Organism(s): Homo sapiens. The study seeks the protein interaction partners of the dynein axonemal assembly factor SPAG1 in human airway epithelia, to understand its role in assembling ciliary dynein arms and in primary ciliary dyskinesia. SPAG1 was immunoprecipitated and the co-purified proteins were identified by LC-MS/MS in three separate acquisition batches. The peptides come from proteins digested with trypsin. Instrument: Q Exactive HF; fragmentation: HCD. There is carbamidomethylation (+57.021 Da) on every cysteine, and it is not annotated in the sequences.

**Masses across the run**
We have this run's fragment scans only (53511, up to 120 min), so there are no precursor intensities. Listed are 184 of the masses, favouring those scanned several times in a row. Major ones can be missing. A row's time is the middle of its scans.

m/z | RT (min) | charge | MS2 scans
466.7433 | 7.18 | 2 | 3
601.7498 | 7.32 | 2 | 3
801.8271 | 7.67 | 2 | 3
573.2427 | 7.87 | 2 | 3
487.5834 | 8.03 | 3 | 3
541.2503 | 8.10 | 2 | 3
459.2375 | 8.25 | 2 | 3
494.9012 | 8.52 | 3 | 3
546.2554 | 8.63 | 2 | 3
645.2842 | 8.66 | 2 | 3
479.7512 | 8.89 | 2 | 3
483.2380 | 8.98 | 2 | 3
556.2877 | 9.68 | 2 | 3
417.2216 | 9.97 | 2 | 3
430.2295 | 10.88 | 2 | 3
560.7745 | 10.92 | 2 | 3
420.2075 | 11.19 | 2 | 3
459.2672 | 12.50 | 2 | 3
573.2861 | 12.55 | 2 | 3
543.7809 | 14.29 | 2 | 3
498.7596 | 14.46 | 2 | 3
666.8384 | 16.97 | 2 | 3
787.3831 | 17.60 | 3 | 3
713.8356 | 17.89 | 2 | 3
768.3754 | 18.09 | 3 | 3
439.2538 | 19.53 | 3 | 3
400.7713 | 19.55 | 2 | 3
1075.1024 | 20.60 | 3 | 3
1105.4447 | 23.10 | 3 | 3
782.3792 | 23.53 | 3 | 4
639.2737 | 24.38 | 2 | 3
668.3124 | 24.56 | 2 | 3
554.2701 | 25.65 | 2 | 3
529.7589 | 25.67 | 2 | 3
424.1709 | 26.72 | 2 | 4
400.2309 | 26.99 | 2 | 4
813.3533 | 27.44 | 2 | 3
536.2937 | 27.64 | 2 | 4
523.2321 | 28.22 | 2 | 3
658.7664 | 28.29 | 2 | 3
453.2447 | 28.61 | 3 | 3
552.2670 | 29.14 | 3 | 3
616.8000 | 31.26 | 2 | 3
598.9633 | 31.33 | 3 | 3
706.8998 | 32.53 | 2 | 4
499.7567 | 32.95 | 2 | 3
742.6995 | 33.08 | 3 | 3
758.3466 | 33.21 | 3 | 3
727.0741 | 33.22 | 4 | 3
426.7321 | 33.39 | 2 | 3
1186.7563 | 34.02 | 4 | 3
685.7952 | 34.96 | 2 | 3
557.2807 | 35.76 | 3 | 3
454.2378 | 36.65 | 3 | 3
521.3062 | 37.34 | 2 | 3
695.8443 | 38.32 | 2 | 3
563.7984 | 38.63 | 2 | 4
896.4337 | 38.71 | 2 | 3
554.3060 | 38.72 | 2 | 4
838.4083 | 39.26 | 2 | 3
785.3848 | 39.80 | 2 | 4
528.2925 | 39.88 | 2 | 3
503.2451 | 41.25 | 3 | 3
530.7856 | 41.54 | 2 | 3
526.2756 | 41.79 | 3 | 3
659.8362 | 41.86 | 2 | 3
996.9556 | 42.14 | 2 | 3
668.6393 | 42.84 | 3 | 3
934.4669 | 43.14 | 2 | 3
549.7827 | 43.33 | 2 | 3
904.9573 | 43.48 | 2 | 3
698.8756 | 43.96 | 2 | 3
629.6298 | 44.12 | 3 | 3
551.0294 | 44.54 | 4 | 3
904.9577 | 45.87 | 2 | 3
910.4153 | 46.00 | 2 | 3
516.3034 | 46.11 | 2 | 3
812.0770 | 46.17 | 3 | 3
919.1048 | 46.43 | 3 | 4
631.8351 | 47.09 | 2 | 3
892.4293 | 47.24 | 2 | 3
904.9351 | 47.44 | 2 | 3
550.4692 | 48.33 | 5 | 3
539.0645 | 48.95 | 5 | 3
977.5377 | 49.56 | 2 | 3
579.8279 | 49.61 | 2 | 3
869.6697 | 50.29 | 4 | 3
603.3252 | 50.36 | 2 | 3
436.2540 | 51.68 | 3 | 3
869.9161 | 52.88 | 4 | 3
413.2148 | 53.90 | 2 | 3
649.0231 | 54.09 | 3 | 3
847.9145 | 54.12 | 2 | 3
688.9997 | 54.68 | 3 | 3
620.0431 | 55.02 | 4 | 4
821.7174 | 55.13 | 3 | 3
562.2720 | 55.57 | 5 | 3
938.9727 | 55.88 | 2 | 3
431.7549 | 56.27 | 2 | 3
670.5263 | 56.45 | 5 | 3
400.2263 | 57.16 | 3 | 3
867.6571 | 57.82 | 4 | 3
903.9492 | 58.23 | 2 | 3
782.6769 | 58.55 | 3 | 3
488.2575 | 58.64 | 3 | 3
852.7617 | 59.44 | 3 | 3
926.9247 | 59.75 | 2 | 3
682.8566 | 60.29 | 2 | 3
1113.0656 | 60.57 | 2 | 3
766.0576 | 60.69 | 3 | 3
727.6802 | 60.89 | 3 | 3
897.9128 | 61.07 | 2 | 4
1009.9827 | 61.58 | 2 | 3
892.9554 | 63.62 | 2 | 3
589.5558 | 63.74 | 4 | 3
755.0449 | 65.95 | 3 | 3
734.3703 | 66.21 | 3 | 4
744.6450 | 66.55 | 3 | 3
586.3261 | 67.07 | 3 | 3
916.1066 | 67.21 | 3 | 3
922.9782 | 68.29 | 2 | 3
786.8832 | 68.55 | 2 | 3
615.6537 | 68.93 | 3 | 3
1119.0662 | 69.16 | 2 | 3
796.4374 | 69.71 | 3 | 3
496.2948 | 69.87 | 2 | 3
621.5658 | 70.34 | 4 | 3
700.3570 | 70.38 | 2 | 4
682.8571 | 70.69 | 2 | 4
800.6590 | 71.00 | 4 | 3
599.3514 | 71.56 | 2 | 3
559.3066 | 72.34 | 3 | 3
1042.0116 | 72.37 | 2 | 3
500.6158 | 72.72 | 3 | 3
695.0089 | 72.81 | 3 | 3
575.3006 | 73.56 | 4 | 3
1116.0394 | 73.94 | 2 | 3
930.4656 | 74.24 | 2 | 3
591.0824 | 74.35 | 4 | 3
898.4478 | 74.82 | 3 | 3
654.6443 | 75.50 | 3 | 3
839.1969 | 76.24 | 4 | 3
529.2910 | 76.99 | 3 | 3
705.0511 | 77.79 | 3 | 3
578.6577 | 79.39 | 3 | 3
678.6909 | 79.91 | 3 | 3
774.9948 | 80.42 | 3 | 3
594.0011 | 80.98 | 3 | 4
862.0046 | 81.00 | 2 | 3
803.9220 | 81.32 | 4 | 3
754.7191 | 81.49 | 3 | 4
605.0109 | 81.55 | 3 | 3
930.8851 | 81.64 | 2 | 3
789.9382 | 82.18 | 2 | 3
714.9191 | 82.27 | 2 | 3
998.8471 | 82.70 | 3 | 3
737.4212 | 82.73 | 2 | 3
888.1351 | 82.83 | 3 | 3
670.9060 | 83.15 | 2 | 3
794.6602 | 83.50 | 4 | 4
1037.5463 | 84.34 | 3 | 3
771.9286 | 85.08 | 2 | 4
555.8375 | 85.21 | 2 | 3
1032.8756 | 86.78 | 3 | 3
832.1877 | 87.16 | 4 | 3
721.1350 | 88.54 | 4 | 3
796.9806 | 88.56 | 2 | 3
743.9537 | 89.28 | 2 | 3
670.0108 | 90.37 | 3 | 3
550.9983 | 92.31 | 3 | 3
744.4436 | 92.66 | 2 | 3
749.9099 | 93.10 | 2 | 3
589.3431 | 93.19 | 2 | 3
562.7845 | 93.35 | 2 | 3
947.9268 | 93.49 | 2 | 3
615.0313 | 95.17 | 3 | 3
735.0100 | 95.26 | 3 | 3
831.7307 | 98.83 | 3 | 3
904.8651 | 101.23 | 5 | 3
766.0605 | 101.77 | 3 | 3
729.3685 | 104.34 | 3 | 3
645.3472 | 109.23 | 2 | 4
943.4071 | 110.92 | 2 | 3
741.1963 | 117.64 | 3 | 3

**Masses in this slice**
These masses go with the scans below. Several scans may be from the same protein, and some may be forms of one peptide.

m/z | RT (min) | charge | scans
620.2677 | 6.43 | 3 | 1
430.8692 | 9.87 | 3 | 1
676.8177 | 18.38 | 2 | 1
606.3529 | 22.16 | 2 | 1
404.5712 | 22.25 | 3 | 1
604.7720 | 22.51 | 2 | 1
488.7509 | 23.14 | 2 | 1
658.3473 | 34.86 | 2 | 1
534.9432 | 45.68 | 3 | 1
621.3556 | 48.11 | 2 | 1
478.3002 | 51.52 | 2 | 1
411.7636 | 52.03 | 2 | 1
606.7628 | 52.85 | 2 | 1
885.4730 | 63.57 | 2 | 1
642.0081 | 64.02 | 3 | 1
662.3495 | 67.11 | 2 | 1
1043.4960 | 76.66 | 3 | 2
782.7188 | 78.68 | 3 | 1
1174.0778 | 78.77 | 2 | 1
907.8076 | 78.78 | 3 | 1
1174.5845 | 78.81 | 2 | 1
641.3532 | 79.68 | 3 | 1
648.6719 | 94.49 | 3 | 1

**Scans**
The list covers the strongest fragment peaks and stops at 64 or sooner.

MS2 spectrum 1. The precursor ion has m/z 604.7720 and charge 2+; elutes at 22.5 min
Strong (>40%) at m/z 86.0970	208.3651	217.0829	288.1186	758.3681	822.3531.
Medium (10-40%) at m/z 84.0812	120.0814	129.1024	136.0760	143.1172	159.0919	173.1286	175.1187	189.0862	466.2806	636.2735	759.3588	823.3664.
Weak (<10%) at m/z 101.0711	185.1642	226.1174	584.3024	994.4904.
Peak labels: 159.0919 = Imm-W, 175.1187 = y1, 189.0862 = a2, 217.0829 = b2, 288.1186 = b3, 636.2735 = y5, 822.3531 = y6
Candidate peptides:
* SEAVWENM[Oxidation]AR - confident, 99%

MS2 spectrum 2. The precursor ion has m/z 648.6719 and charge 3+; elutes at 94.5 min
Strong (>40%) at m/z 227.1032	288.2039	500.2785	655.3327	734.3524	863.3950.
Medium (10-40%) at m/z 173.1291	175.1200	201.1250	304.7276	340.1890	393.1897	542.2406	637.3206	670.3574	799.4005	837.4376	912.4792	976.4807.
Peak labels: 173.1291 = a2, 175.1200 = y1, 201.1250 = b2, 227.1032 = internal-PE, 288.2039 = y2, 340.1890 = internal-PEI, 637.3206 = b6-18, 655.3327 = b6, 670.3574 = y6-64, 734.3524 = y6, 799.4005 = y7-64, 837.4376 = b8-18, 863.3950 = y7, 912.4792 = y8-64, 976.4807 = y8
Candidate peptides:
* LSDPEILSILESM[Oxidation]PDLR - confident, 99%

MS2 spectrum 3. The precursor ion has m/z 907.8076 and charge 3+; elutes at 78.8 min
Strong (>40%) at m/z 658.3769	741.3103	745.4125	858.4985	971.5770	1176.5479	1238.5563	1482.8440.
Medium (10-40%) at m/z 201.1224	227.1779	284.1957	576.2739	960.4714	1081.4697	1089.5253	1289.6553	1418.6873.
Peak labels: 201.1224 = internal-LS, 658.3769 = y6, 741.3103 = b7, 745.4125 = y7, 858.4985 = y8, 971.5770 = y9, 1238.5563 = b12, 1482.8440 = y14
Candidate peptides:
* REDGGPEPEGTLPAETLLLSSPVEVK picked at isotope +1 - tentative, 60%
* none of these - tentative, 40%

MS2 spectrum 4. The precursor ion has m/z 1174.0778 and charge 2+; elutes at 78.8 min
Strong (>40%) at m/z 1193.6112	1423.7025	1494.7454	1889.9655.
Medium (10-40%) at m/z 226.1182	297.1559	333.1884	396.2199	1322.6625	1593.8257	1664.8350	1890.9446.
Peak labels: 226.1182 = internal-PQ, 297.1559 = internal-PQA, 333.1884 = y3, 1193.6112 = y11, 1322.6625 = y12, 1423.7025 = y13, 1494.7454 = y14, 1593.8257 = y15, 1664.8350 = y16, 1889.9655 = y18
Candidate peptides:
* EEPTPQAVATEGVFVTELDGTR picked at isotope +1 - fairly confident, 90%

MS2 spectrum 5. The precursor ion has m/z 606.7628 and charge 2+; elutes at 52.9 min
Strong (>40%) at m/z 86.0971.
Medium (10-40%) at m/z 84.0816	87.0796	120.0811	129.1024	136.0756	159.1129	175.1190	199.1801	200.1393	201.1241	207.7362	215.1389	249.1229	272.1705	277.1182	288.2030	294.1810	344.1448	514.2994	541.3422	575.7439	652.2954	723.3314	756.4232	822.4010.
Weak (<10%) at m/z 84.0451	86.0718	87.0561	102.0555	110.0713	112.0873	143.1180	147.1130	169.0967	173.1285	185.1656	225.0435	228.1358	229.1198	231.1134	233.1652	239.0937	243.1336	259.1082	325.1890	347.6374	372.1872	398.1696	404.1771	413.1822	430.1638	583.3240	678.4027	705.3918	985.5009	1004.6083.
Peak labels: -
Candidate peptides: unidentified

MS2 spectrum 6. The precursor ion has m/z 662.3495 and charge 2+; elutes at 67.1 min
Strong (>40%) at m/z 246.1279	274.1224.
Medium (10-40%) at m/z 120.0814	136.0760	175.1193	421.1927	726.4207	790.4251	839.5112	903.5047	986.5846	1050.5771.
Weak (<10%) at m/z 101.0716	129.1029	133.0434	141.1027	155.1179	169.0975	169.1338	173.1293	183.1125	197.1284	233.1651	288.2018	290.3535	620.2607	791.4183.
Peak labels: 101.0716 = Imm-Q, 120.0814 = Imm-F, 133.0434 = a1, 175.1193 = y1, 246.1279 = a2, 274.1224 = b2, 288.2018 = y2, 421.1927 = b3, 790.4251 = y6, 839.5112 = y7-64, 903.5047 = y7, 986.5846 = y8-64, 1050.5771 = y8
Candidate peptides:
* CLFLQM[Oxidation]NLLR - confident, 99%

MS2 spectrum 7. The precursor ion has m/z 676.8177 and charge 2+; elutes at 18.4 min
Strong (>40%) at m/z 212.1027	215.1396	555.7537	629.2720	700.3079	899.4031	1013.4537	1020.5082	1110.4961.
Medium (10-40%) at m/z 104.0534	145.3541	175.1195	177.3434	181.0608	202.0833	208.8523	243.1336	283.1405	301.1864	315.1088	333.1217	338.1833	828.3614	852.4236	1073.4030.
Peak labels: 104.0534 = Imm-M, 175.1195 = y1, 212.1027 = internal-PN, 215.1396 = a2, 243.1336 = b2, 283.1405 = internal-PNA, 338.1833 = y2, 555.7537 = y9^2+, 629.2720 = y4, 700.3079 = y5, 828.3614 = y6, 852.4236 = b8, 899.4031 = y7, 1013.4537 = y8, 1110.4961 = y9
Candidate peptides:
* LEPNAQAQM[Dioxidation]YR - fairly confident, 85%
* none of these - doubtful, 15%

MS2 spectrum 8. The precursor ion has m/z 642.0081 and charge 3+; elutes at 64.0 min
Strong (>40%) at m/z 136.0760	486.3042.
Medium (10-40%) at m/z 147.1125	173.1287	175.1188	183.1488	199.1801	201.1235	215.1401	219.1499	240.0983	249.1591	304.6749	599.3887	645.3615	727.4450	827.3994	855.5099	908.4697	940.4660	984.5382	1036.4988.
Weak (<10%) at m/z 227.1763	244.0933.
Peak labels: 175.1188 = y1, 215.1401 = internal-TL, 486.3042 = y4, 599.3887 = y5, 727.4450 = y6, 827.3994 = b8, 855.5099 = y7, 940.4660 = b9, 984.5382 = y8
Candidate peptides:
* VAEQAQEALEQQLPTLR - fairly confident, 90%

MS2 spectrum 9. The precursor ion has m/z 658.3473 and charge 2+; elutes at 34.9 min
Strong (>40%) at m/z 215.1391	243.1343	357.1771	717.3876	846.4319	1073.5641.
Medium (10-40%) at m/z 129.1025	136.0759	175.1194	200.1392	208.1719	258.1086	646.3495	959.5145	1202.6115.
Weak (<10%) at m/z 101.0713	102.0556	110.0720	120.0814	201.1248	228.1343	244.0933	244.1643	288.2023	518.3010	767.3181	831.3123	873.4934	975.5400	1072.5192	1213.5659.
Peak labels: 101.0713 = Imm-Q, 102.0556 = Imm-E, 175.1194 = y1, 200.1392 = internal-NL-28, 215.1391 = a2, 228.1343 = internal-NL, 243.1343 = b2, 244.0933 = internal-EN, 288.2023 = y2, 357.1771 = b3, 518.3010 = y4, 646.3495 = y5, 717.3876 = y6, 846.4319 = y7, 959.5145 = y8, 1073.5641 = y9, 1202.6115 = y10
Candidate peptides:
* IENLEAQTELR - confident, 99%

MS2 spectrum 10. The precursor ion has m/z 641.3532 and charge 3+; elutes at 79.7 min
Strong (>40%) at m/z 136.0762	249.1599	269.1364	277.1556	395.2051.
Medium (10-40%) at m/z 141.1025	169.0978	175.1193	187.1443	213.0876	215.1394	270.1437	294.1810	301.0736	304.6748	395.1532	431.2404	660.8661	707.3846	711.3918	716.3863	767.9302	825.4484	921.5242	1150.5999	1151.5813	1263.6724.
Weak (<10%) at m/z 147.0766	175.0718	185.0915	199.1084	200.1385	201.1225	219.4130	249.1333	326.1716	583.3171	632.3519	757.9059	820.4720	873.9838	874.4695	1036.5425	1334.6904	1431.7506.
Peak labels: 136.0762 = Imm-Y, 141.1025 = internal-PA-28, 169.0978 = internal-PA, 187.1443 = internal-IT-28, 199.1084 = internal-TP, 215.1394 = internal-IT, 249.1599 = a2, 270.1437 = internal-TPA, 277.1556 = b2, 294.1810 = y2, 431.2404 = y3, 632.3519 = y10^2+, 707.3846 = y5, 716.3863 = y12^2+, 757.9059 = y13-18^2+, 820.4720 = y6, 921.5242 = y7, 1036.5425 = y8, 1150.5999 = y9, 1263.6724 = y10, 1334.6904 = y11, 1431.7506 = y12
Candidate peptides:
* LYITPALNDTLYLHFK - confident, 99%

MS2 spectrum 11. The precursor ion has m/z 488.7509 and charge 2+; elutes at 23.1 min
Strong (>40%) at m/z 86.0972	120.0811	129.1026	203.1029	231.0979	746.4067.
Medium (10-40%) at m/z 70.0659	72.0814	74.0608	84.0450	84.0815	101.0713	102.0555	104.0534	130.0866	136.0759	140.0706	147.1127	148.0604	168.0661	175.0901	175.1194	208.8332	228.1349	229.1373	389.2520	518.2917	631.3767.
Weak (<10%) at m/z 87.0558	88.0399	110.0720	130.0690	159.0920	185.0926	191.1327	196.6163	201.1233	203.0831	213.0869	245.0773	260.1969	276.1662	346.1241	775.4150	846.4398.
Peak labels: 74.0608 = a1, 84.0450 = Imm-E-18, 86.0972 = Imm-L/I, 88.0399 = Imm-D, 102.0555 = Imm-E, 175.1194 = y1, 203.1029 = a2, 213.0869 = b2-18, 231.0979 = b2, 245.0773 = internal-ED, 346.1241 = b3, 389.2520 = y3, 518.2917 = y4, 631.3767 = y5, 746.4067 = y6
Candidate peptides:
* TEDLETIR - confident, 99%

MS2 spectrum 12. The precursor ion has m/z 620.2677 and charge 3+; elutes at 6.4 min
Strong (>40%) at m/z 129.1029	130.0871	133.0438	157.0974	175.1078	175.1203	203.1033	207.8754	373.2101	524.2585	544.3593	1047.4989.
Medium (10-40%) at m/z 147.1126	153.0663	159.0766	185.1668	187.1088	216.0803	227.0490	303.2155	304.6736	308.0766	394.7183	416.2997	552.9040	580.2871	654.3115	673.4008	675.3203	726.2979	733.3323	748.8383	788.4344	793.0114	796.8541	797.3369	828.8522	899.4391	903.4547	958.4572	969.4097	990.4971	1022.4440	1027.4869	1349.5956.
Peak labels: 133.0438 = Imm-C(cam), 175.1078 = a2, 175.1203 = y1, 203.1033 = b2, 303.2155 = y2, 308.0766 = internal-CM[Oxidation], 394.7183 = y6^2+, 416.2997 = y3, 524.2585 = y9^2+, 544.3593 = y4, 552.9040 = y14^3+, 673.4008 = y5, 675.3203 = y12^2+, 748.8383 = y13^2+, 788.4344 = y6, 796.8541 = y14-64^2+, 828.8522 = y14^2+, 903.4547 = y7, 990.4971 = y8
Candidate peptides:
* TTCM[Oxidation]SSQGSDDEQIKR - confident, 99%

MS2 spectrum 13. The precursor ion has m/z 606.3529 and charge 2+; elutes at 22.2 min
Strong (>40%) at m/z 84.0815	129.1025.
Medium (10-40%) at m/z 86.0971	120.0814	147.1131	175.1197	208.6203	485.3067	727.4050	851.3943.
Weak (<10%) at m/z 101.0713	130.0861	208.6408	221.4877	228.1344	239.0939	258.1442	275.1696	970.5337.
Peak labels: 84.0815 = Imm-K-17, 86.0971 = Imm-L/I, 101.0713 = Imm-Q, 129.1025 = y1-18, 130.0861 = y1-17, 147.1131 = y1, 258.1442 = y2-17, 275.1696 = y2, 485.3067 = y4, 727.4050 = b6, 970.5337 = y8
Candidate peptides:
* KIENLEPLQK - fairly confident, 90%

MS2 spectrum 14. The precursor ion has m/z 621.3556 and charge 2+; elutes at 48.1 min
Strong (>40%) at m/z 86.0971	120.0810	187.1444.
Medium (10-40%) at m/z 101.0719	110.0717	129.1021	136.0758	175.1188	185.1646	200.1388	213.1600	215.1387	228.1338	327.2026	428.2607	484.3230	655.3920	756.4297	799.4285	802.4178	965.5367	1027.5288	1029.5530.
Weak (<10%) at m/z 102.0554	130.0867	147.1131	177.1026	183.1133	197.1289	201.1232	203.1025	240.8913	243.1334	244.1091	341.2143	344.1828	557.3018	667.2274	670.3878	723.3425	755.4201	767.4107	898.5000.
Peak labels: 86.0971 = Imm-L/I, 175.1188 = y1, 185.1646 = a2, 213.1600 = b2, 327.2026 = b3, 484.3230 = y4, 655.3920 = y6, 802.4178 = y7, 1029.5530 = y9
Candidate peptides:
* VLNLM[Oxidation]GNPVIR - confident, 99%
Likely co-fragmented peptide: TLEVEIEPGVR, charge 2, m/z 621.34; its peaks: 215.1387 = b2, 344.1828 = b3, 428.2607 = y4, 557.3018 = y5, 670.3878 = y6, 799.4285 = y7, 898.5000 = y8

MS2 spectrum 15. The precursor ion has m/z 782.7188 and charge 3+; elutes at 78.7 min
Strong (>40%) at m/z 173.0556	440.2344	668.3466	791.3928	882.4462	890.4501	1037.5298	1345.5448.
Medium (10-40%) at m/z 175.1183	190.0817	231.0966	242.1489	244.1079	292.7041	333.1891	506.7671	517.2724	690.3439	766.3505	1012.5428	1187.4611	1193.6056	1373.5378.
Peak labels: 175.1183 = y1, 231.0966 = a2, 242.1489 = internal-AVA, 333.1891 = y3, 690.3439 = y6, 791.3928 = y7, 1037.5298 = y9
Candidate peptides:
* EEPTPQAVATEGVFVTELDGTR - fairly confident, 90%

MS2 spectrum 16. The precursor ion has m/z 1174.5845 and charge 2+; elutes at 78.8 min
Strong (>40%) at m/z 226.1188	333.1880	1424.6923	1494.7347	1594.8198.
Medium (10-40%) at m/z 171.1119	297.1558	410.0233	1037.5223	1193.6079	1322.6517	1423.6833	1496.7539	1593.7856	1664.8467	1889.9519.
Peak labels: 171.1119 = internal-AV, 226.1188 = internal-PQ, 297.1558 = internal-PQA, 333.1880 = y3, 1037.5223 = y9, 1193.6079 = y11, 1322.6517 = y12, 1494.7347 = y14, 1664.8467 = y16, 1889.9519 = y18
Candidate peptides:
* EEPTPQAVATEGVFVTELDGTR picked at isotope +2 - fairly confident, 90%

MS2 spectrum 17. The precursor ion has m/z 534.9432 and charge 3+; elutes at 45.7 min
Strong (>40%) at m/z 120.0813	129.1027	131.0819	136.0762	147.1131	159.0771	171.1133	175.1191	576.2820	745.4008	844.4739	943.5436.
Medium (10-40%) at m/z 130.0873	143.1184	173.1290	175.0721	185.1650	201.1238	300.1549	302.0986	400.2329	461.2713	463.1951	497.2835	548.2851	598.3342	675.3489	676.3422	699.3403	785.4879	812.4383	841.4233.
Peak labels: 120.0813 = Imm-F, 129.1027 = y1-18, 130.0873 = y1-17, 131.0819 = a2, 147.1131 = y1, 159.0771 = b2, 173.1290 = internal-SL-28, 201.1238 = internal-SL, 300.1549 = internal-ADL, 302.0986 = internal-DAD, 461.2713 = y4, 598.3342 = y5, 745.4008 = y6, 844.4739 = y7, 943.5436 = y8
Candidate peptides:
* TGSDADLVVFHNSLK - confident, 99%

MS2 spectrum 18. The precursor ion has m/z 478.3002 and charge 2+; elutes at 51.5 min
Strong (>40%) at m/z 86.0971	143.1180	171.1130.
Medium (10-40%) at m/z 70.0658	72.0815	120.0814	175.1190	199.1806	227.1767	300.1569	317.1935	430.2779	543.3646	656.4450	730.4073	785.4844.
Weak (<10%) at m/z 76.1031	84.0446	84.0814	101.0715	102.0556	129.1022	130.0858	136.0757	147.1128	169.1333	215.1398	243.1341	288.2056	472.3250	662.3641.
Peak labels: 72.0815 = Imm-V, 84.0446 = Imm-E-18, 86.0971 = Imm-L/I, 102.0556 = Imm-E, 143.1180 = a2, 171.1130 = b2, 175.1190 = y1, 199.1806 = internal-LL-28, 215.1398 = internal-EL-28, 227.1767 = internal-LL, 243.1341 = internal-EL, 300.1569 = b3, 317.1935 = y3, 430.2779 = y4, 543.3646 = y5, 656.4450 = y6, 785.4844 = y7
Candidate peptides:
* AVELLLAAR - confident, 99%

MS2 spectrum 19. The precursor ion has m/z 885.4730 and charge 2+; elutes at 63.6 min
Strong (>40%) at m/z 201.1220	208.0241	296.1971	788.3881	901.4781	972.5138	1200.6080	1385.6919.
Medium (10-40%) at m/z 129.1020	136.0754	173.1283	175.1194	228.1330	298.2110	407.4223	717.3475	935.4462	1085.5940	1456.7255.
Peak labels: 173.1283 = a2, 175.1194 = y1, 201.1220 = b2, 296.1971 = b3-18, 298.2110 = internal-LAL, 717.3475 = y6, 788.3881 = y7, 901.4781 = y8, 972.5138 = y9, 1085.5940 = y10, 1200.6080 = y11, 1385.6919 = y13, 1456.7255 = y14
Candidate peptides:
* VTIANADLALAQGDIER - confident, 99%

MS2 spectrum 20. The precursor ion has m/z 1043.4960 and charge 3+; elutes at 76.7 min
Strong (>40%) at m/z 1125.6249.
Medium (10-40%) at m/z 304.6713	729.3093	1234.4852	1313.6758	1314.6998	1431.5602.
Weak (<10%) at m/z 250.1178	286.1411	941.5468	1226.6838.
Peak labels: 286.1411 = internal-TPS, 729.3093 = b7, 941.5468 = y9, 1125.6249 = y11, 1226.6838 = y12, 1431.5602 = b14
Candidate peptides:
* DPSSNDINGGM[Oxidation]EPTPSTVSTPSPSADLLGLR - tentative, 60%
* none of these - tentative, 40%

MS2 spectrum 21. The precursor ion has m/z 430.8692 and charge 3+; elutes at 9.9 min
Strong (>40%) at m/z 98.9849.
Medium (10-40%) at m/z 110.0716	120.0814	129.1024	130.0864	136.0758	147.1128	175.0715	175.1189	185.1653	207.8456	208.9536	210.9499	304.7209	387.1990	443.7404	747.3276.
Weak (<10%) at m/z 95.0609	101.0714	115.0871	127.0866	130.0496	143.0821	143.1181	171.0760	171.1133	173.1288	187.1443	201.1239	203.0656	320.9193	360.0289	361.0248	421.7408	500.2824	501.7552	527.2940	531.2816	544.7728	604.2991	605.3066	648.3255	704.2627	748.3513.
Peak labels: 175.0715 = a2, 175.1189 = y1, 203.0656 = b2, 387.1990 = y6^2+, 443.7404 = y7^2+, 544.7728 = y9^2+
Candidate peptides:
* DSSDLPEESRR - fairly confident, 90%

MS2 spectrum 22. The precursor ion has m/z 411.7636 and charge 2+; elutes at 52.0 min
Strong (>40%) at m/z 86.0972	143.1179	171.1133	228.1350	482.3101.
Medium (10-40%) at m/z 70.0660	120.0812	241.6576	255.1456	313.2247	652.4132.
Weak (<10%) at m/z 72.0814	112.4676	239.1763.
Peak labels: 70.0660 = Imm-P, 86.0972 = Imm-L/I, 143.1179 = a2, 171.1133 = b2, 228.1350 = b3, 241.6576 = y4^2+, 255.1456 = y2-17, 482.3101 = y4, 652.4132 = y6
Candidate peptides:
* GLGLPLPR - fairly confident, 90%

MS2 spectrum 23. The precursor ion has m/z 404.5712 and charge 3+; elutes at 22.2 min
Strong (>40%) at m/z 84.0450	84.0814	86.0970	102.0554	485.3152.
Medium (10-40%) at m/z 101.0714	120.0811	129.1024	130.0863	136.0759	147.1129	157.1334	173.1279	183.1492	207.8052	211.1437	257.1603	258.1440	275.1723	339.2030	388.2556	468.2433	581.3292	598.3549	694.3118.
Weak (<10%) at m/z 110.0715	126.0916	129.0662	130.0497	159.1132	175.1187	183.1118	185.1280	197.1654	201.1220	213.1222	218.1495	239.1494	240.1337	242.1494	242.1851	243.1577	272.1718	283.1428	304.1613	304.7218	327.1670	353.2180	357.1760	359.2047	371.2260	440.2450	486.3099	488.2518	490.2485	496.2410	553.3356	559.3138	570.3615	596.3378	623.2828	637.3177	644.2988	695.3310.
Same neutral mass as scan 13, in a different charge state and at about the same time. The peaks in common include that scan's y1, y2 and y4.
Peak labels: 84.0450 = Imm-E-18, 84.0814 = Imm-K-17, 86.0970 = Imm-L/I, 101.0714 = Imm-Q, 102.0554 = Imm-E, 129.1024 = y1-18, 130.0863 = y1-17, 147.1129 = y1, 242.1851 = b2, 243.1577 = y4^2+, 257.1603 = y2-18, 258.1440 = y2-17, 275.1723 = y2, 339.2030 = internal-PLQ, 353.2180 = b3-18, 357.1760 = internal-IEN, 371.2260 = b3, 388.2556 = y3, 468.2433 = b4-17, 485.3152 = y4, 570.3615 = a5, 581.3292 = b5-17, 596.3378 = y5-18, 598.3549 = b5
Candidate peptides:
* KIENLEPLQK - confident, 99%

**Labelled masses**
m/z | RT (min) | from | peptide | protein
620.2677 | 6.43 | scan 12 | TTCM[Oxidation]SSQGSDDEQIKR | SEPTIN10
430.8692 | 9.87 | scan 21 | DSSDLPEESRR | IFT140
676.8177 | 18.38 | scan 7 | LEPNAQAQM[Dioxidation]YR | AP2A1
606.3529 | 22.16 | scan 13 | KIENLEPLQK | DNAAF1
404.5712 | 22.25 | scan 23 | KIENLEPLQK | DNAAF1
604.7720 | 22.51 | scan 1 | SEAVWENM[Oxidation]AR | IFT140
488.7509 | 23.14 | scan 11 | TEDLETIR | DNAAF1
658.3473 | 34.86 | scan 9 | IENLEAQTELR | DNAAF1
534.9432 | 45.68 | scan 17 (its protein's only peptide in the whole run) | TGSDADLVVFHNSLK | OAS2 (rests on one peptide)
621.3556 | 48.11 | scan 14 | VLNLM[Oxidation]GNPVIR | DNAAF1
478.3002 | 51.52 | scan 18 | AVELLLAAR | IFT140
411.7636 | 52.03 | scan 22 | GLGLPLPR | IFT140
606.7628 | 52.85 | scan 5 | unlabelled | -
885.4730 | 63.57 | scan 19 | VTIANADLALAQGDIER | TTC21B
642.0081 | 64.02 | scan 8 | VAEQAQEALEQQLPTLR | CROCC
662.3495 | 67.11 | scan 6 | CLFLQM[Oxidation]NLLR | DNAAF1
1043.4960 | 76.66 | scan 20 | DPSSNDINGGM[Oxidation]EPTPSTVSTPSPSADLLGLR (uncertain) | AP2A1, if the peptide is right
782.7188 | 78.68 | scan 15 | EEPTPQAVATEGVFVTELDGTR | DNAAF1
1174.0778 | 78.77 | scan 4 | EEPTPQAVATEGVFVTELDGTR picked at isotope +1 | DNAAF1
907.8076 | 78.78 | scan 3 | REDGGPEPEGTLPAETLLLSSPVEVK picked at isotope +1 (uncertain) | DNAAF1, if the peptide is right
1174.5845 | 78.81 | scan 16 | EEPTPQAVATEGVFVTELDGTR picked at isotope +2 | DNAAF1
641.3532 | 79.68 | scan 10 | LYITPALNDTLYLHFK | DNAAF1
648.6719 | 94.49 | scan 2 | LSDPEILSILESM[Oxidation]PDLR | DNAAF1

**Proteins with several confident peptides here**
- Scans 1, 18, 21 and 22: 4 peptides of Intraflagellar transport protein 140 homolog (IFT140, Q96RY7). These scans cover residues 800-809, 1142-1150, 1179-1189 and 1426-1433 of its 1462 residues.
- Scans 2, 4, 6, 9, 10, 11, 13, 14, 15, 16 and 23: 8 peptides of Dynein axonemal assembly factor 1 (DNAAF1, Q8NEP3). These scans cover residues 102-117, 144-174, 232-259 and 509-538 of its 725 residues. Scan 3 may belong here too.